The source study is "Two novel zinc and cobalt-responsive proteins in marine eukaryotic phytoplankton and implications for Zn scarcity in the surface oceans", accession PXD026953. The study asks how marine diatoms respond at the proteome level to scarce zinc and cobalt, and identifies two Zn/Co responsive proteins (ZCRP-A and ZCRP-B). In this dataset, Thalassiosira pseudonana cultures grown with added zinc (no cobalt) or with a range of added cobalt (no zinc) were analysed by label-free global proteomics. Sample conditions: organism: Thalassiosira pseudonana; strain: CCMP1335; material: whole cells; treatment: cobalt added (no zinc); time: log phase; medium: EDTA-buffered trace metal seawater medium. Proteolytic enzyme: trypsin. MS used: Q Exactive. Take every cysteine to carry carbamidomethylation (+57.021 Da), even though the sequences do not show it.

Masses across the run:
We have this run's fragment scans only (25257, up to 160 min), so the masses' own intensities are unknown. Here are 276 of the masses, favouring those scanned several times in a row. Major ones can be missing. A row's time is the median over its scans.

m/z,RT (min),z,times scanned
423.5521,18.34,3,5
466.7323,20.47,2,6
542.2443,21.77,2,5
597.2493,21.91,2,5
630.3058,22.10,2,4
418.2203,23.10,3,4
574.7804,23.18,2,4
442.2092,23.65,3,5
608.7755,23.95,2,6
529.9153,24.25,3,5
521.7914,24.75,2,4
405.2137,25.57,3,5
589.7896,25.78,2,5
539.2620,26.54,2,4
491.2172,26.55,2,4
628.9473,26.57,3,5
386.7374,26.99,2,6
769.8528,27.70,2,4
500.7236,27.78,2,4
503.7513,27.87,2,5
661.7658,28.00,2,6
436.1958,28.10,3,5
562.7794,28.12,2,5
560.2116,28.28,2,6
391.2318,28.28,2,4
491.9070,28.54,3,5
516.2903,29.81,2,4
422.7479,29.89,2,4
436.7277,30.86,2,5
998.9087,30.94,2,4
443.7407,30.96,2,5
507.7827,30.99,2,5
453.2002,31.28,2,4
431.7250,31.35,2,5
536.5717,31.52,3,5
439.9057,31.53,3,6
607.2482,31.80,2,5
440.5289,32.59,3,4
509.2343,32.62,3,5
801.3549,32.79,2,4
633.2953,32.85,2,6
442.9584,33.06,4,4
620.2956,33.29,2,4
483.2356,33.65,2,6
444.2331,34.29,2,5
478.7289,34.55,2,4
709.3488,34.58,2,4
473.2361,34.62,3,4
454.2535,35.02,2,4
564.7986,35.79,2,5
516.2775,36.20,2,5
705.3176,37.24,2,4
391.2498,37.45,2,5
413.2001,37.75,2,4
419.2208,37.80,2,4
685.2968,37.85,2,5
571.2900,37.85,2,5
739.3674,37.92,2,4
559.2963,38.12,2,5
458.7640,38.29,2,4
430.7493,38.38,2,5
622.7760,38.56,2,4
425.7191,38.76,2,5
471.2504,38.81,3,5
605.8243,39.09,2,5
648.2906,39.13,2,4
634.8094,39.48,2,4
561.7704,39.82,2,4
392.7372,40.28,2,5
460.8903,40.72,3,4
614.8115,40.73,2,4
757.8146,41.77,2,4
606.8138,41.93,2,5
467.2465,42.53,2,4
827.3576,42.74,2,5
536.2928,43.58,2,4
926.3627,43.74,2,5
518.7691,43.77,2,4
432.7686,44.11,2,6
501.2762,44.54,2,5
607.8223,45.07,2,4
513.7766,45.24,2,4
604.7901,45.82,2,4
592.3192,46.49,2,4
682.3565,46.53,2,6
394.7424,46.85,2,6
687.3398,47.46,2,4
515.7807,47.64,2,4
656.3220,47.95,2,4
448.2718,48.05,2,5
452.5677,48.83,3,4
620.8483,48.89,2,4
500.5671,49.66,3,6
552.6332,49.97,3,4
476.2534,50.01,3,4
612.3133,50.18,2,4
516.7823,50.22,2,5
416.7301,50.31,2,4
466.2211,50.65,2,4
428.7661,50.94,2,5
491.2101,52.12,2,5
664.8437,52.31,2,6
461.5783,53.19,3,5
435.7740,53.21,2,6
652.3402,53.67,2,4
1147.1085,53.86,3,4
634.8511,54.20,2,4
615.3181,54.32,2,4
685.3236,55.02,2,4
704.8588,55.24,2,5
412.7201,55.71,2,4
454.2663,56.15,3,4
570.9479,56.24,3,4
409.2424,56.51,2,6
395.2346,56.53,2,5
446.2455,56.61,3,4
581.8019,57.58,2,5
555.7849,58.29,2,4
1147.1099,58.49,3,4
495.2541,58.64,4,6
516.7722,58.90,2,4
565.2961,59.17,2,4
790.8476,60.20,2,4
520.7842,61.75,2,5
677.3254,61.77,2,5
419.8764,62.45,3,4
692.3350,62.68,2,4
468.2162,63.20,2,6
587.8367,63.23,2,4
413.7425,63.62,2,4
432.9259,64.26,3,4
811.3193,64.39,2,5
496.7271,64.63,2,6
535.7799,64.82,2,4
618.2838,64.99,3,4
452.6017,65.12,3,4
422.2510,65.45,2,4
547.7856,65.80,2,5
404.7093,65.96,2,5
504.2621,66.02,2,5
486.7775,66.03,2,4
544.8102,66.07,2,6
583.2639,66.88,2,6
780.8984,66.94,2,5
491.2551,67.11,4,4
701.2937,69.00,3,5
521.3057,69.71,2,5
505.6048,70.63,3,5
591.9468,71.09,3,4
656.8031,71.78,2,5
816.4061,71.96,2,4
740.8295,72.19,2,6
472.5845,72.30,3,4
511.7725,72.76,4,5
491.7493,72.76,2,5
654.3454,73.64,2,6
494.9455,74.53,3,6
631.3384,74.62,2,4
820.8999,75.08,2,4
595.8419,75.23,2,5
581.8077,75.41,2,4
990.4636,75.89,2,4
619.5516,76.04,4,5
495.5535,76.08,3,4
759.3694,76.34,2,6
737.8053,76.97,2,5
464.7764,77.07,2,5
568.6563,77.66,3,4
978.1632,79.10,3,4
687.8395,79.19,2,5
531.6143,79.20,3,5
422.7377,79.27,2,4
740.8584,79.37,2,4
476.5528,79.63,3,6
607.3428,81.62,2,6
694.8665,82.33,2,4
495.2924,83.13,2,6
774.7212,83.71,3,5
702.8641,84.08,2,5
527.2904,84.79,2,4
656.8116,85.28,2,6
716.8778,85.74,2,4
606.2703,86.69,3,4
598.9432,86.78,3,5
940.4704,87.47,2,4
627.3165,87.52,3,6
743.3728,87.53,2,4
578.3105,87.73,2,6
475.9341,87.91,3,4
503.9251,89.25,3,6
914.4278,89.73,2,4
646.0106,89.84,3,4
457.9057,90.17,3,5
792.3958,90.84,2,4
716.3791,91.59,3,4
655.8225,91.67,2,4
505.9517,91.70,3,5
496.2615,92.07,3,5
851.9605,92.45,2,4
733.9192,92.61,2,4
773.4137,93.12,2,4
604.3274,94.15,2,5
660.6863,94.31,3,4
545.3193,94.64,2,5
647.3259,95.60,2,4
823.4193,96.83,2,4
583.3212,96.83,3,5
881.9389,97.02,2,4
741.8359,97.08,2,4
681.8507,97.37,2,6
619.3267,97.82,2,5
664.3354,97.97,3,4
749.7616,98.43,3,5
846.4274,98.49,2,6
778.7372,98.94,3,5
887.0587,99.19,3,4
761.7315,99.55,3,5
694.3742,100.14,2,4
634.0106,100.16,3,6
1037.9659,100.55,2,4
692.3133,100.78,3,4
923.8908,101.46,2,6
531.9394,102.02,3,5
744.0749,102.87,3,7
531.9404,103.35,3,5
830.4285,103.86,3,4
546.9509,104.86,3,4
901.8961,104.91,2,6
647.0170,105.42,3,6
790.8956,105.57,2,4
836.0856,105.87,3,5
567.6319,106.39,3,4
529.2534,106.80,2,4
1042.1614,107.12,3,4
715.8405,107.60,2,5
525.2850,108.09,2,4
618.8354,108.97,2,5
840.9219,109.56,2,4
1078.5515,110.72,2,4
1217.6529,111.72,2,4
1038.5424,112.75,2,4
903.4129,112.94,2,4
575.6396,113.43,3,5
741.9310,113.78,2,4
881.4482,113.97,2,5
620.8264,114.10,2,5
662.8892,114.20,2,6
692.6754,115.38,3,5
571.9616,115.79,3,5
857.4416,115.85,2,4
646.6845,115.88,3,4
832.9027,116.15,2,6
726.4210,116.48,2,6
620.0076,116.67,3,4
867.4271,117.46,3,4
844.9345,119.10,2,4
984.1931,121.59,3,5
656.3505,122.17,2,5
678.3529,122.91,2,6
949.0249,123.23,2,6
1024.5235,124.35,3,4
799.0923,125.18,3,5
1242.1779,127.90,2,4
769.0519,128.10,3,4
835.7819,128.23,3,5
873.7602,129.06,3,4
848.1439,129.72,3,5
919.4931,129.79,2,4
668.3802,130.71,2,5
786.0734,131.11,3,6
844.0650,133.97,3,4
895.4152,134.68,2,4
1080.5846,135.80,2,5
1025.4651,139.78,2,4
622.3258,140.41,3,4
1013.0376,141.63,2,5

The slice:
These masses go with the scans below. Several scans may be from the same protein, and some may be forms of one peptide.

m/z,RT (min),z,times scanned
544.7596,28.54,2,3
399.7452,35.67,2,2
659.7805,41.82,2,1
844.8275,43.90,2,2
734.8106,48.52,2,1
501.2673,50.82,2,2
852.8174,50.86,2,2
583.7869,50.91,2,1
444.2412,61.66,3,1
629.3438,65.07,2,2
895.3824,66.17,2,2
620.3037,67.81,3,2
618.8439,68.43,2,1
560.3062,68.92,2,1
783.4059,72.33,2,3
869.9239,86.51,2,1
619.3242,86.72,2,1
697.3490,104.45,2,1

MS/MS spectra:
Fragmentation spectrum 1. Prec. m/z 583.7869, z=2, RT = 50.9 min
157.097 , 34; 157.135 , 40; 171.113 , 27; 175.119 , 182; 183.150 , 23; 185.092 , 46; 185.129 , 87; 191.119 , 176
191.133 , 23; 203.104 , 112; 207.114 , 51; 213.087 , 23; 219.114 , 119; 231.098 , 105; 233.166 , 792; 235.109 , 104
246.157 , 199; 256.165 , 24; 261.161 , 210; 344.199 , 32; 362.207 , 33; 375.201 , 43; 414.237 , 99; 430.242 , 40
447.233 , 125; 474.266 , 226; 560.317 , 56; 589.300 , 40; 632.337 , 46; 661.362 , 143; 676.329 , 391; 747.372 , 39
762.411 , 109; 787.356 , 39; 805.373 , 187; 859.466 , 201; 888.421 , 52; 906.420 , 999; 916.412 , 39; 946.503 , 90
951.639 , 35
Assigned peaks: 175.119 y1, 246.157 y2, 375.201 y3, 474.266 y4, 589.300 y5, 676.329 y6, 805.373 y7, 906.420 y8, 261.161 b2, 362.207 b3, 787.356 y7-H2O, 344.199 b3-H2O, 233.166 a2, 203.104 int TE-CO, 213.087 int TE-H2O, 231.098 int TE
Possible peptides:
- FITESDVEAR [99%]

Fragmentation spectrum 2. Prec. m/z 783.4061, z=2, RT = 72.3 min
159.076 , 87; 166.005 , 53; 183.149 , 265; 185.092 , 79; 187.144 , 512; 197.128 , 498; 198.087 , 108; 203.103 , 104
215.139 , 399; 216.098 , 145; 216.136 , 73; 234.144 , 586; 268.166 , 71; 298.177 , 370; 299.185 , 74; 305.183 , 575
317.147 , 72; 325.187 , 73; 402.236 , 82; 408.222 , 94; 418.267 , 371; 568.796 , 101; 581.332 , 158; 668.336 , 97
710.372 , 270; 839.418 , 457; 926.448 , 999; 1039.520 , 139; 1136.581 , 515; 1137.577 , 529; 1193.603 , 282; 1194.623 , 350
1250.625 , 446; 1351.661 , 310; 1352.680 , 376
Assigned peaks: 234.144 y2, 305.183 y3, 418.267 y4, 581.332 y5, 710.372 y6, 839.418 y7, 926.448 y8, 1039.520 y9, 1136.581 y10, 568.796 y10²⁺, 1193.603 y11, 1250.625 y12, 1351.661 y13, 215.139 b2, 216.136 y2-H2O, 197.128 b2-H2O, 298.177 b3-H2O, 187.144 a2, 159.076 int TG, 185.092 int TT-H2O, 198.087 int TGG-H2O, 203.103 int TT, 216.098 int TGG, 268.166 int GPL, 317.147 int TTGG, 325.187 int GGPL, 1137.577 y10 iso1
Possible peptides:
- LTTGGPLSEEYLASK [99%]

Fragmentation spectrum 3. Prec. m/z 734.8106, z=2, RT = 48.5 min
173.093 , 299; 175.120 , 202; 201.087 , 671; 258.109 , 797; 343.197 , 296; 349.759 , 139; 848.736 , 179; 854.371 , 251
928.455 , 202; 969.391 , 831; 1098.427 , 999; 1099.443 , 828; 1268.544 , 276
Assigned peaks: 175.120 y1, 854.371 y7, 969.391 y8, 1098.427 y9, 1268.544 y11, 201.087 b2, 258.109 b3, 173.093 a2
Possible peptides:
- AEGIEDDDSNFTR [99%]

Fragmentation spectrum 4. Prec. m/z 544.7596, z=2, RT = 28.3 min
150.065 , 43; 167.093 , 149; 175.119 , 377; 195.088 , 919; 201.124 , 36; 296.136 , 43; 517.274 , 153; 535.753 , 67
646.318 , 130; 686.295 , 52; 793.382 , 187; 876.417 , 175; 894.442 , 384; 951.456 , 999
Assigned peaks: 175.119 y1, 517.274 y4, 646.318 y5, 793.382 y6, 894.442 y7, 951.456 y8, 195.088 b2, 296.136 b3, 686.295 b6, 876.417 y7-H2O, 167.093 a2, 535.753 precursor-H2O²⁺
Possible peptides:
- HGTFENVER [99%]

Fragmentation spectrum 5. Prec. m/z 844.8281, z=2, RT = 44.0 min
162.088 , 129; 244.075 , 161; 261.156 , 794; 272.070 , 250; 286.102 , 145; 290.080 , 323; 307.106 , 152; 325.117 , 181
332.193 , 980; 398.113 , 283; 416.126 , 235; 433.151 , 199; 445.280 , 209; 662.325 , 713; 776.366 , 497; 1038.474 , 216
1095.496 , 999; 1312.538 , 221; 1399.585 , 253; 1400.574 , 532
Assigned peaks: 261.156 y2, 332.193 y3, 445.280 y4, 662.325 y6, 776.366 y7, 1038.474 y9, 1095.496 y10, 1312.538 y12, 1399.585 y13, 290.080 b2, 272.070 b2-H2O, 416.126 b4-H2O
Possible peptides:
- ECSGCGDFNGCIANK [99%]

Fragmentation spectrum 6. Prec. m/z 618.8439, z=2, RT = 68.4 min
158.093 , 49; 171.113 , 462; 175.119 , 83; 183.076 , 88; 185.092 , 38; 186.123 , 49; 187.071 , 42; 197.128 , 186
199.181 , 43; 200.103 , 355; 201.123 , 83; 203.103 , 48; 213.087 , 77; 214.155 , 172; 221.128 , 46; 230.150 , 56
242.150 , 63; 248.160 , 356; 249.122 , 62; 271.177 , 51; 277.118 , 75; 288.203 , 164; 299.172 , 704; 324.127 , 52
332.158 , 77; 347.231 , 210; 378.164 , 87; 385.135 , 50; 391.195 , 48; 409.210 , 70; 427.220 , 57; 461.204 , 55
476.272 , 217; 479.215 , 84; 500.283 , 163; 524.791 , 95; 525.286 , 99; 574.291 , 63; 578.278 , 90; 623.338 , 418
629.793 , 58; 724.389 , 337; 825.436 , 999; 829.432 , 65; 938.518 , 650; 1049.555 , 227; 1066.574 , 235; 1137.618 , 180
Assigned peaks: 248.160 y2, 347.231 y3, 476.272 y4, 623.338 y5, 724.389 y6, 825.436 y7, 938.518 y8, 1066.574 y9, 1137.618 y10, 171.113 b2, 299.172 b3, 230.150 y2-H2O, 1049.555 y9-NH3, 524.791 y9-H2O²⁺, 525.286 y9-NH3²⁺, 271.177 a3, 185.092 int TT-H2O, 200.103 int AQ, 201.123 int VT, 203.103 int TT, 214.155 int QL-CO, 221.128 int TF-CO, 242.150 int QL, 249.122 int TF, 277.118 int FE, 378.164 int TFE, 479.215 int TTFE
Possible peptides:
- VAQLTTFEVTK [99%]

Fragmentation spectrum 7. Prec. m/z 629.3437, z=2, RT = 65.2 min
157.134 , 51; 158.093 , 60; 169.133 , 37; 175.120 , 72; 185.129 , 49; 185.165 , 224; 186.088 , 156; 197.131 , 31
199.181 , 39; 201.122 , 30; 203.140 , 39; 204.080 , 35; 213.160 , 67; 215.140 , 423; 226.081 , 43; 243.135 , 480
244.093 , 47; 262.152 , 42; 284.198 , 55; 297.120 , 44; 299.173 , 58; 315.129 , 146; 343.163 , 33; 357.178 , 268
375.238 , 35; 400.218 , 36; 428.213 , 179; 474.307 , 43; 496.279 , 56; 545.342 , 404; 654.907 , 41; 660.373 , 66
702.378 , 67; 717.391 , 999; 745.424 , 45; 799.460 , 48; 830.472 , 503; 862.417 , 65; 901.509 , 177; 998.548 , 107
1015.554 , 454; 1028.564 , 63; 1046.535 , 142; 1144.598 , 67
Assigned peaks: -
Possible peptides: not identified

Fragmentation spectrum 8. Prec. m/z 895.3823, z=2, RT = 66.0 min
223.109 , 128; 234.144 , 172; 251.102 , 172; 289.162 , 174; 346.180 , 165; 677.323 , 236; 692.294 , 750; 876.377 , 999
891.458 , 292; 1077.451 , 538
Assigned peaks: 234.144 y2, 692.294 y6, 876.377 y8, 1077.451 y10, 251.102 b2, 346.180 b3-H2O, 223.109 a2
Possible peptides:
- YSLDAYSNPSPMDDSK [90%]

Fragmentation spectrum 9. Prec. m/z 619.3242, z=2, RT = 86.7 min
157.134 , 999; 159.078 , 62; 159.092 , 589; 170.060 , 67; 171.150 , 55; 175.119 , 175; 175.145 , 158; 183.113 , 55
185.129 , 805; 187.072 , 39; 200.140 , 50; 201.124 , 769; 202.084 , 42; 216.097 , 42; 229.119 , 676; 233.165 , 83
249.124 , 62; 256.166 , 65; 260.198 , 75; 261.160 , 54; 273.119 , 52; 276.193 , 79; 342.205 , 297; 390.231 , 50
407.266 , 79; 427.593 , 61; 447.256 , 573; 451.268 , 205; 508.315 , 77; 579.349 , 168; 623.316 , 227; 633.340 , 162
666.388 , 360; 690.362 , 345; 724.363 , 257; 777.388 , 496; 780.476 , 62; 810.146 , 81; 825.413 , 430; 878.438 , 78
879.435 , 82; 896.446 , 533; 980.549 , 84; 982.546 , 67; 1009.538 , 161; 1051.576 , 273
Assigned peaks: 175.119 y1, 451.268 y3, 623.316 y5, 724.363 y6, 825.413 y7, 896.446 y8, 1009.538 y9, 229.119 b2, 342.205 b3, 878.438 y8-H2O, 201.124 a2, 879.435 y8-H2O iso1
Possible peptides:
- DLLATTGDYLR [99%]
Another precursor seems to contribute: ALASNISATFLK [z=2] - 185.129 b2, 256.166 b3, 260.198 y2, 407.266 y3, 508.315 y4, 579.349 y5, 666.388 y6, 980.549 y9, 1051.576 y10

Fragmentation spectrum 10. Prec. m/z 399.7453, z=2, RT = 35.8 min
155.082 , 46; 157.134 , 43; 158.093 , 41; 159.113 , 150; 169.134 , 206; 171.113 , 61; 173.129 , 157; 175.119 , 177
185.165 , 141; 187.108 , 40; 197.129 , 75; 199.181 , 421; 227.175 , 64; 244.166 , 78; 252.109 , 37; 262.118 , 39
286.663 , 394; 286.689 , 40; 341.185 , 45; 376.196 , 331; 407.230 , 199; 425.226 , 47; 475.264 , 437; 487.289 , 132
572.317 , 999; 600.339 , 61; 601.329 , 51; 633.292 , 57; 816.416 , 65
Assigned peaks: 175.119 y1, 376.196 y3, 475.264 y4, 572.317 y5, 286.663 y5²⁺, 227.175 b2, 158.093 y1-NH3, 199.181 a2, 169.134 int PV-CO, 197.129 int PV
Possible peptides:
- LLPVNSR [95%]

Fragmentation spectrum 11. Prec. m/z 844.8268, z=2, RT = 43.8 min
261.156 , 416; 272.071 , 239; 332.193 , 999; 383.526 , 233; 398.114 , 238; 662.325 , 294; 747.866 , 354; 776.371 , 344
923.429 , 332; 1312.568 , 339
The same precursor as scan 5 and at about the same time. The peaks in common include scan 5's y2, y3, y6 and y7.
Assigned peaks: 261.156 y2, 332.193 y3, 662.325 y6, 776.371 y7, 923.429 y8, 272.071 b2-H2O
Possible peptides:
- ECSGCGDFNGCIANK [90%]

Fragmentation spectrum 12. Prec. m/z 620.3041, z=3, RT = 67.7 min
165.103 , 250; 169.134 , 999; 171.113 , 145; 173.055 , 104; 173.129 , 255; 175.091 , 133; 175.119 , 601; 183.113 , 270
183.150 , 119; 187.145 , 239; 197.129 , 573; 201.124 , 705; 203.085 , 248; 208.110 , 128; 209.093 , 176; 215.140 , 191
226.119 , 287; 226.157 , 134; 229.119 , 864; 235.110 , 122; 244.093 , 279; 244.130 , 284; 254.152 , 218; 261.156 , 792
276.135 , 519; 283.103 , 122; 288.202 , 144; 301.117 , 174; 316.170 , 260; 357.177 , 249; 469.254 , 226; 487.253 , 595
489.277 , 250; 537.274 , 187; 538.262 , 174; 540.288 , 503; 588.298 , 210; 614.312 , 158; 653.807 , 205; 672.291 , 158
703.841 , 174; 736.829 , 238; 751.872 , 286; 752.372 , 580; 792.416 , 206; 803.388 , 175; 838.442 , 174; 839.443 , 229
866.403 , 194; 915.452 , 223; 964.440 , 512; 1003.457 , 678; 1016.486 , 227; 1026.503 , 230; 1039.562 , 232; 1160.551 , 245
Assigned peaks: 261.156 y2, 487.253 y4, 244.130 y4²⁺, 588.298 y5, 866.403 y7, 1003.457 y8, 653.807 y11²⁺, 751.872 y13²⁺, 229.119 b2, 357.177 b3, 838.442 b8-H2O, 839.443 b8-NH3, 201.124 a2
Possible peptides:
- LDQPVFGVHYDTPENK [99%]

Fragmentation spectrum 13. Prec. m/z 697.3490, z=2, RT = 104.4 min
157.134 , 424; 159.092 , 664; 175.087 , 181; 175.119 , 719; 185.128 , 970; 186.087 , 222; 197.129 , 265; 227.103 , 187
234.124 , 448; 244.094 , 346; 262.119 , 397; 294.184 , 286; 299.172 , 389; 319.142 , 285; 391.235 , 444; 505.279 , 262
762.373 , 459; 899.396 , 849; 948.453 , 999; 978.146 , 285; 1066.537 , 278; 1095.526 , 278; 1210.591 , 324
Assigned peaks: 294.184 y2, 391.235 y3, 505.279 y4, 762.373 y6, 948.453 y7, 1095.526 y8, 185.128 b2, 299.172 b3, 157.134 a2, 186.087 int AN, 234.124 int NF-CO, 244.094 int EN, 262.119 int NF, 159.092 immonium W
Possible peptides:
- IANFWQENPFK [99%]

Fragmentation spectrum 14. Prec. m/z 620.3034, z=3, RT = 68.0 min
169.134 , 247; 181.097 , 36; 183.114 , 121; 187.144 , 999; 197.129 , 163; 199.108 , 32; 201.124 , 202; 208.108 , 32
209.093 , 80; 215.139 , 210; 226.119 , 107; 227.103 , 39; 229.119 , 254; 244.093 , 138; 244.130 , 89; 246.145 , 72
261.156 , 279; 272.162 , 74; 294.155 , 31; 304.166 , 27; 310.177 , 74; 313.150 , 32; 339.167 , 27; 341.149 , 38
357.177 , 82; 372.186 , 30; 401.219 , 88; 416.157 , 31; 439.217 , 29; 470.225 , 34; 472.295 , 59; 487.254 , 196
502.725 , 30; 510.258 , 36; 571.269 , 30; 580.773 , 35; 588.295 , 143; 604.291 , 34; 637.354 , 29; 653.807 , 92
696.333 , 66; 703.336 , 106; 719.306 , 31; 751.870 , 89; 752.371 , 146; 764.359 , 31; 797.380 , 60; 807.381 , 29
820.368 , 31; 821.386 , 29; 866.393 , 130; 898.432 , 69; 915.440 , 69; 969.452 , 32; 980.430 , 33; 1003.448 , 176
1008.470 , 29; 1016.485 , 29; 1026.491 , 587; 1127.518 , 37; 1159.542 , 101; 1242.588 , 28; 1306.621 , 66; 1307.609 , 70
Same precursor as scan 12 and at about the same time. Shared peaks include that scan's y2, y4, y4²⁺, y5, y7, y8, y11²⁺ and y13²⁺.
Assigned peaks: 261.156 y2, 487.254 y4, 244.130 y4²⁺, 588.295 y5, 703.336 y6, 866.393 y7, 1003.448 y8, 1159.542 y10, 1306.621 y11, 653.807 y11²⁺, 751.870 y13²⁺, 229.119 b2, 357.177 b3, 372.186 y3-H2O, 470.225 y4-NH3, 571.269 y5-NH3, 807.381 y14-NH3²⁺, 339.167 b3-H2O, 201.124 a2, 294.155 int GVH, 304.166 int VFG, 341.149 int DQP, 401.219 int PVFG, 416.157 int HYD, 752.371 y13²⁺ iso1
Possible peptides:
- LDQPVFGVHYDTPENK [99%]

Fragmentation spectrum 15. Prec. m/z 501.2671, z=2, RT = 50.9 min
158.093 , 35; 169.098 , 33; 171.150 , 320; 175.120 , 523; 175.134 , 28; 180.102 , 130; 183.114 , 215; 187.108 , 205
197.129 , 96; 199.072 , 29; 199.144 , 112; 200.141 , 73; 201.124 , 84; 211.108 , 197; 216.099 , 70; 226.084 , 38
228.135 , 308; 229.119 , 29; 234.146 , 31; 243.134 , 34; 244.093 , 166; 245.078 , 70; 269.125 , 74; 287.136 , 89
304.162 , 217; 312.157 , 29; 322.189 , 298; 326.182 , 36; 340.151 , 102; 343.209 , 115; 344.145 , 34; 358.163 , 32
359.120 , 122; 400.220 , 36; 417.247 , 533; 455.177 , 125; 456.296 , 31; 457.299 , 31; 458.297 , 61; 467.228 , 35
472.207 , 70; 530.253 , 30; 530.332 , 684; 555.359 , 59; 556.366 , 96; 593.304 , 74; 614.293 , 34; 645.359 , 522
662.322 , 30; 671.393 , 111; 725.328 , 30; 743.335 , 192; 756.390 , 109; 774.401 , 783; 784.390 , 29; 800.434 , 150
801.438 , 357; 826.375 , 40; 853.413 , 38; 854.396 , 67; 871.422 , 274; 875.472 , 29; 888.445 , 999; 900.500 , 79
Assigned peaks: 175.120 y1, 304.162 y2, 417.247 y3, 530.332 y4, 645.359 y5, 774.401 y6, 888.445 y7, 228.135 b2, 472.207 b4, 158.093 y1-NH3, 287.136 y2-NH3, 400.220 y3-NH3, 756.390 y6-H2O, 871.422 y7-NH3, 211.108 b2-NH3, 340.151 b3-NH3, 455.177 b4-NH3, 200.141 a2, 201.124 int DI-CO, 216.099 int NE-CO, 226.084 int NE-H2O, 229.119 int DI, 243.134 int IE, 244.093 int NE, 245.078 int ED, 358.163 int EDI, 359.120 int NED
Possible peptides:
- INEDIIER [99%]

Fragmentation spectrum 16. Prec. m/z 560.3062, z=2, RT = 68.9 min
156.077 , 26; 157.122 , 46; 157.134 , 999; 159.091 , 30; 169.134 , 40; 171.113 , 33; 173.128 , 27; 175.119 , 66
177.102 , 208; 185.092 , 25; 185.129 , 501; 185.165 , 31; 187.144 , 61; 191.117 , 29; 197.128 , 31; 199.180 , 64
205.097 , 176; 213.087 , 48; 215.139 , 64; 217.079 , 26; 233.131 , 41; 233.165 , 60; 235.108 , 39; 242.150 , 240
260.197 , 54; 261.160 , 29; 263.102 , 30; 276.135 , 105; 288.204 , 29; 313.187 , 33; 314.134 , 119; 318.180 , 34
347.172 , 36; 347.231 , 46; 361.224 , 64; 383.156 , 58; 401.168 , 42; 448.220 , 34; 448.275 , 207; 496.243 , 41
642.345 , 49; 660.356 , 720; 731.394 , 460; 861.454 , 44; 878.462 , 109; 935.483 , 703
Assigned peaks: 260.197 y2, 347.231 y3, 448.275 y4, 660.356 y6, 731.394 y7, 878.462 y8, 935.483 y9, 185.129 b2, 242.150 b3, 642.345 y6-H2O, 157.134 a2, 171.113 int LG, 177.102 int GF-CO, 185.092 int PD-CO, 205.097 int GF, 213.087 int PD, 276.135 int GFA, 314.134 int PDT, 318.180 int LGF, 401.168 int PDTS
Possible peptides:
- ALGFAPDTSIK [99%]

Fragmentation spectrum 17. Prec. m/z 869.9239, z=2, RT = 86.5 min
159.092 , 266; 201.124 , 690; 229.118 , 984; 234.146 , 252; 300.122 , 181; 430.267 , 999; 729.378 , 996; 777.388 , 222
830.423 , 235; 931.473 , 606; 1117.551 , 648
Assigned peaks: 234.146 y2, 430.267 y4, 729.378 y7, 830.423 y8, 931.473 y9, 1117.551 y10, 229.118 b2, 201.124 a2, 159.092 immonium W
Possible peptides:
- VEYDLWTTPSDPVSK picked at isotope +2 [99%]

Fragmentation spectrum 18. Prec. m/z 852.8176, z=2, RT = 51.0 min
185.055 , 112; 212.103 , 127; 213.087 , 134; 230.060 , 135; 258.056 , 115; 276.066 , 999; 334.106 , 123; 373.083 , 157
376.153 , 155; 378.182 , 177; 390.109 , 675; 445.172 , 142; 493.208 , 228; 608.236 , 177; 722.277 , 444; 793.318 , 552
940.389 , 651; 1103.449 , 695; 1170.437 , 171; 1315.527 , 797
Assigned peaks: 378.182 y3, 493.208 y4, 608.236 y5, 722.277 y6, 793.318 y7, 940.389 y8, 1103.449 y9, 1315.527 y11, 276.066 b2, 390.109 b3, 258.056 b2-H2O, 373.083 b3-NH3, 212.103 int NP, 213.087 int PD, 376.153 int PDY
Possible peptides:
- CDNPDYFANDDCAK [99%]

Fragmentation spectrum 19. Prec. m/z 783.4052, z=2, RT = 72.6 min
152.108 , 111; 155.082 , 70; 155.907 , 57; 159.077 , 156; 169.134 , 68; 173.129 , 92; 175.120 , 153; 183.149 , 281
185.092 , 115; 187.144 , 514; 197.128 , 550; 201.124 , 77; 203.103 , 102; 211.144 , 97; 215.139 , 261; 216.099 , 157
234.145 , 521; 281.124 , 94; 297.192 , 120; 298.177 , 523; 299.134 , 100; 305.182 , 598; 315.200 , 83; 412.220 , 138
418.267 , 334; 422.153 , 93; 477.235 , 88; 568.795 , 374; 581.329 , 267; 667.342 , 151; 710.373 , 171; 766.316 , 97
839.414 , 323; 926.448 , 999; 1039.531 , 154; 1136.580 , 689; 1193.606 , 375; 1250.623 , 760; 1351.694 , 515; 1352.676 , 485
The same precursor as scan 2 and at about the same time. Shared peaks include that scan's y6, y7, y8, y9, y10, y10²⁺, y11 and y12.
Assigned peaks: 234.145 y2, 305.182 y3, 418.267 y4, 581.329 y5, 710.373 y6, 839.414 y7, 926.448 y8, 1039.531 y9, 1136.580 y10, 568.795 y10²⁺, 1193.606 y11, 1250.623 y12, 215.139 b2, 667.342 y13-H2O²⁺, 197.128 b2-H2O, 298.177 b3-H2O, 412.220 b5-H2O, 187.144 a2, 155.082 int GP, 159.077 int TG, 173.129 int LS-CO, 183.149 int PL-CO, 185.092 int TT-H2O, 201.124 int LS, 203.103 int TT, 211.144 int PL, 216.099 int TGG, 422.153 int EEY, 477.235 int EYLA
Possible peptides:
- LTTGGPLSEEYLASK [99%]

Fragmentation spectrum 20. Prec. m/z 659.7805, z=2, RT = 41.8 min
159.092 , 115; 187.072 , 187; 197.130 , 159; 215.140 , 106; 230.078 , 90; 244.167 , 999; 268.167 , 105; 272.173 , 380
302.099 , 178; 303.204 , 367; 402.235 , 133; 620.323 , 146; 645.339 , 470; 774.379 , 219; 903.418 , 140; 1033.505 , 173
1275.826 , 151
Assigned peaks: 244.167 y2, 402.235 y4, 645.339 y6, 774.379 y7, 903.418 y8, 187.072 b2, 302.099 b3, 230.078 int DN, 159.092 immonium W
Possible peptides:
- ADDNEEGWSAPK [99%]

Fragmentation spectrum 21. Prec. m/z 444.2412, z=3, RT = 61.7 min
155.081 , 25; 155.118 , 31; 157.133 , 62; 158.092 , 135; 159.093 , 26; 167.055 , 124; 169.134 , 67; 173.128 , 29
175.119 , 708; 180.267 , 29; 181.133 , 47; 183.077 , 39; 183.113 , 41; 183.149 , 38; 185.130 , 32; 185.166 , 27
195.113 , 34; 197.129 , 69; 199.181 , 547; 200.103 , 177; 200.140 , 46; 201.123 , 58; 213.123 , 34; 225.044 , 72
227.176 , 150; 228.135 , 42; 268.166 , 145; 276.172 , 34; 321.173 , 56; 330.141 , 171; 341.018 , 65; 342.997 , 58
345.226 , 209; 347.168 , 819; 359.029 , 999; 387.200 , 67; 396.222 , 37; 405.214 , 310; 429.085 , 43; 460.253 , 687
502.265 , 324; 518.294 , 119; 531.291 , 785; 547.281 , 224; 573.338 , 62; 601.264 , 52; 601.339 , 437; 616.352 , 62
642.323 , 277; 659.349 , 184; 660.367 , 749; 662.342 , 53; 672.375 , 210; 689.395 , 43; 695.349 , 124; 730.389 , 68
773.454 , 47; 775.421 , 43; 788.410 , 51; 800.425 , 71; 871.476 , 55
Assigned peaks: 175.119 y1, 347.168 y3, 460.253 y4, 531.291 y5, 659.349 y6, 730.389 y7, 276.172 b2, 405.214 b3, 502.265 b4, 601.339 b5, 672.375 b6, 800.425 b7, 871.476 b8, 158.092 y1-NH3, 330.141 y3-NH3, 642.323 y6-NH3, 321.173 y6-H2O²⁺, 387.200 b3-H2O, 573.338 a5, 157.133 int AL-CO, 169.134 int PV-CO, 185.130 int AL, 197.129 int PV, 200.103 int AQ, 268.166 int PVA
Possible peptides:
- KFEPVAQALGDR [99%]

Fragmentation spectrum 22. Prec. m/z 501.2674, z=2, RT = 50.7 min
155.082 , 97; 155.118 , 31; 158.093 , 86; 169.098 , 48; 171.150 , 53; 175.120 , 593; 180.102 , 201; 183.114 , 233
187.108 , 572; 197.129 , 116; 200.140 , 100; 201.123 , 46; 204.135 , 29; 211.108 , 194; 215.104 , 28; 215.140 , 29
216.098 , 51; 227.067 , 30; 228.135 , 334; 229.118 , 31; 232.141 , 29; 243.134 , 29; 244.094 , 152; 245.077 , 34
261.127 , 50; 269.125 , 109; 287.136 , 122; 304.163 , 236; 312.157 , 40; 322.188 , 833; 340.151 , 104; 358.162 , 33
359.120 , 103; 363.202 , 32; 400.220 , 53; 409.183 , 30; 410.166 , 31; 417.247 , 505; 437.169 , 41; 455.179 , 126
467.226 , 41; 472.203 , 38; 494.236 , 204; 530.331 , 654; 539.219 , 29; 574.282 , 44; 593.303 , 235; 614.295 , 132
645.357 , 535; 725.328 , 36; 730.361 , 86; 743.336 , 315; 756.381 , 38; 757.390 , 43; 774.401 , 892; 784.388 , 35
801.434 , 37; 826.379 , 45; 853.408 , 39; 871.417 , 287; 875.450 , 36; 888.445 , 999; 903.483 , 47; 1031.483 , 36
The same precursor as scan 15 and at about the same time. Shared peaks include scan 15's b4, y1, y2, y3, y4, y5, y6 and y7.
Assigned peaks: 175.120 y1, 304.163 y2, 417.247 y3, 530.331 y4, 645.357 y5, 774.401 y6, 888.445 y7, 228.135 b2, 472.203 b4, 158.093 y1-NH3, 287.136 y2-NH3, 400.220 y3-NH3, 871.417 y7-NH3, 211.108 b2-NH3, 340.151 b3-NH3, 455.179 b4-NH3, 200.140 a2, 201.123 int DI-CO, 215.140 int IE-CO, 216.098 int NE-CO, 227.067 int ED-H2O, 229.118 int DI, 243.134 int IE, 244.094 int NE, 245.077 int ED, 358.162 int EDI, 359.120 int NED
Possible peptides:
- INEDIIER [99%]

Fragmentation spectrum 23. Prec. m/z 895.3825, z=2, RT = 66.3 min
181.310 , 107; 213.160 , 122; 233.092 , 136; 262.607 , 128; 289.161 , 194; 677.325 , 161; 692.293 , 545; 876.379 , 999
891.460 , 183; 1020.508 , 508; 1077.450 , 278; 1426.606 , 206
Same precursor as scan 8 and at about the same time. Shared peaks include scan 8's y6, y8 and y10.
Assigned peaks: 692.293 y6, 876.379 y8, 1077.450 y10, 1426.606 y13, 233.092 b2-H2O
Possible peptides:
- YSLDAYSNPSPMDDSK [90%]

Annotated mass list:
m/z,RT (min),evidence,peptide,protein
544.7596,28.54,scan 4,HGTFENVER,Rab-type small GTPase (B5YND5)
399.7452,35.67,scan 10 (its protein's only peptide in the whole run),LLPVNSR,Proteasome subunit beta (B8LBU0) (rests on one peptide)
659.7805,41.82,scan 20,ADDNEEGWSAPK,Thylakoid membrane protein (B8BZ46)
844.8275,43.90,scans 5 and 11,ECSGCGDFNGCIANK,Uncharacterized protein (B8CDN3)
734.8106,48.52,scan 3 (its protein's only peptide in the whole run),AEGIEDDDSNFTR,prephenate dehydratase (B8BQH6) (rests on one peptide)
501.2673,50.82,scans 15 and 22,INEDIIER,Uncharacterized protein (B8CDN3)
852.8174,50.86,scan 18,CDNPDYFANDDCAK,Uncharacterized protein (B8CDN3)
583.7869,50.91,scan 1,FITESDVEAR,HIG1 domain-containing protein (B8BV05)
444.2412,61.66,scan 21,KFEPVAQALGDR,Uncharacterized protein (B8CDN3)
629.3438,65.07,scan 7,not assigned,-
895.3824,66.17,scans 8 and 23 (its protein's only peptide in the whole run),YSLDAYSNPSPMDDSK,Cytochrome b561 domain-containing protein (B8C0P1) (rests on one peptide)
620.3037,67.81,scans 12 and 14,LDQPVFGVHYDTPENK,Uncharacterized protein (B8BS26)
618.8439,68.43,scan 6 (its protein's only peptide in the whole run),VAQLTTFEVTK,Mitochondrial carrier protein (B8CE79) (rests on one peptide)
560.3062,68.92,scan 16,ALGFAPDTSIK,Uncharacterized protein (B8BS26)
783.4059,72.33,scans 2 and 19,LTTGGPLSEEYLASK,Thylakoid membrane protein (B8BZ46)
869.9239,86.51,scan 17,VEYDLWTTPSDPVSK picked at isotope +2,Uncharacterized protein (B8CDN3)
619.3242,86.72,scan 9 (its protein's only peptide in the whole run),DLLATTGDYLR,Uncharacterized protein (B8CBP2) (rests on one peptide)
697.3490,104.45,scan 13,IANFWQENPFK,HIG1 domain-containing protein (B8BV05)

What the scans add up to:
- Scans 1 and 13: 2 peptides of HIG1 domain-containing protein (THAPSDRAFT_21376, B8BV05, Thalassiosira pseudonana). These scans cover residues 190-200 and 260-269 of its 318 residues.
- Scans 2, 19 and 20: 2 peptides of Thylakoid membrane protein (THAPSDRAFT_4382, B8BZ46, Thalassiosira pseudonana). These scans cover residues 49-60 and 261-275 of its 284 residues.
- Scans 5, 11, 15, 17, 18, 21 and 22: 5 peptides of Uncharacterized protein (THAPSDRAFT_42545, B8CDN3, Thalassiosira pseudonana). These scans cover residues 203-217, 222-233, 322-335, 343-350 and 420-434 of its 513 residues.
- Scans 12, 14 and 16: 2 peptides of Uncharacterized protein (THAPSDRAFT_1833, B8BS26, Thalassiosira pseudonana). These scans cover residues 85-95 and 114-129 of its 167 residues.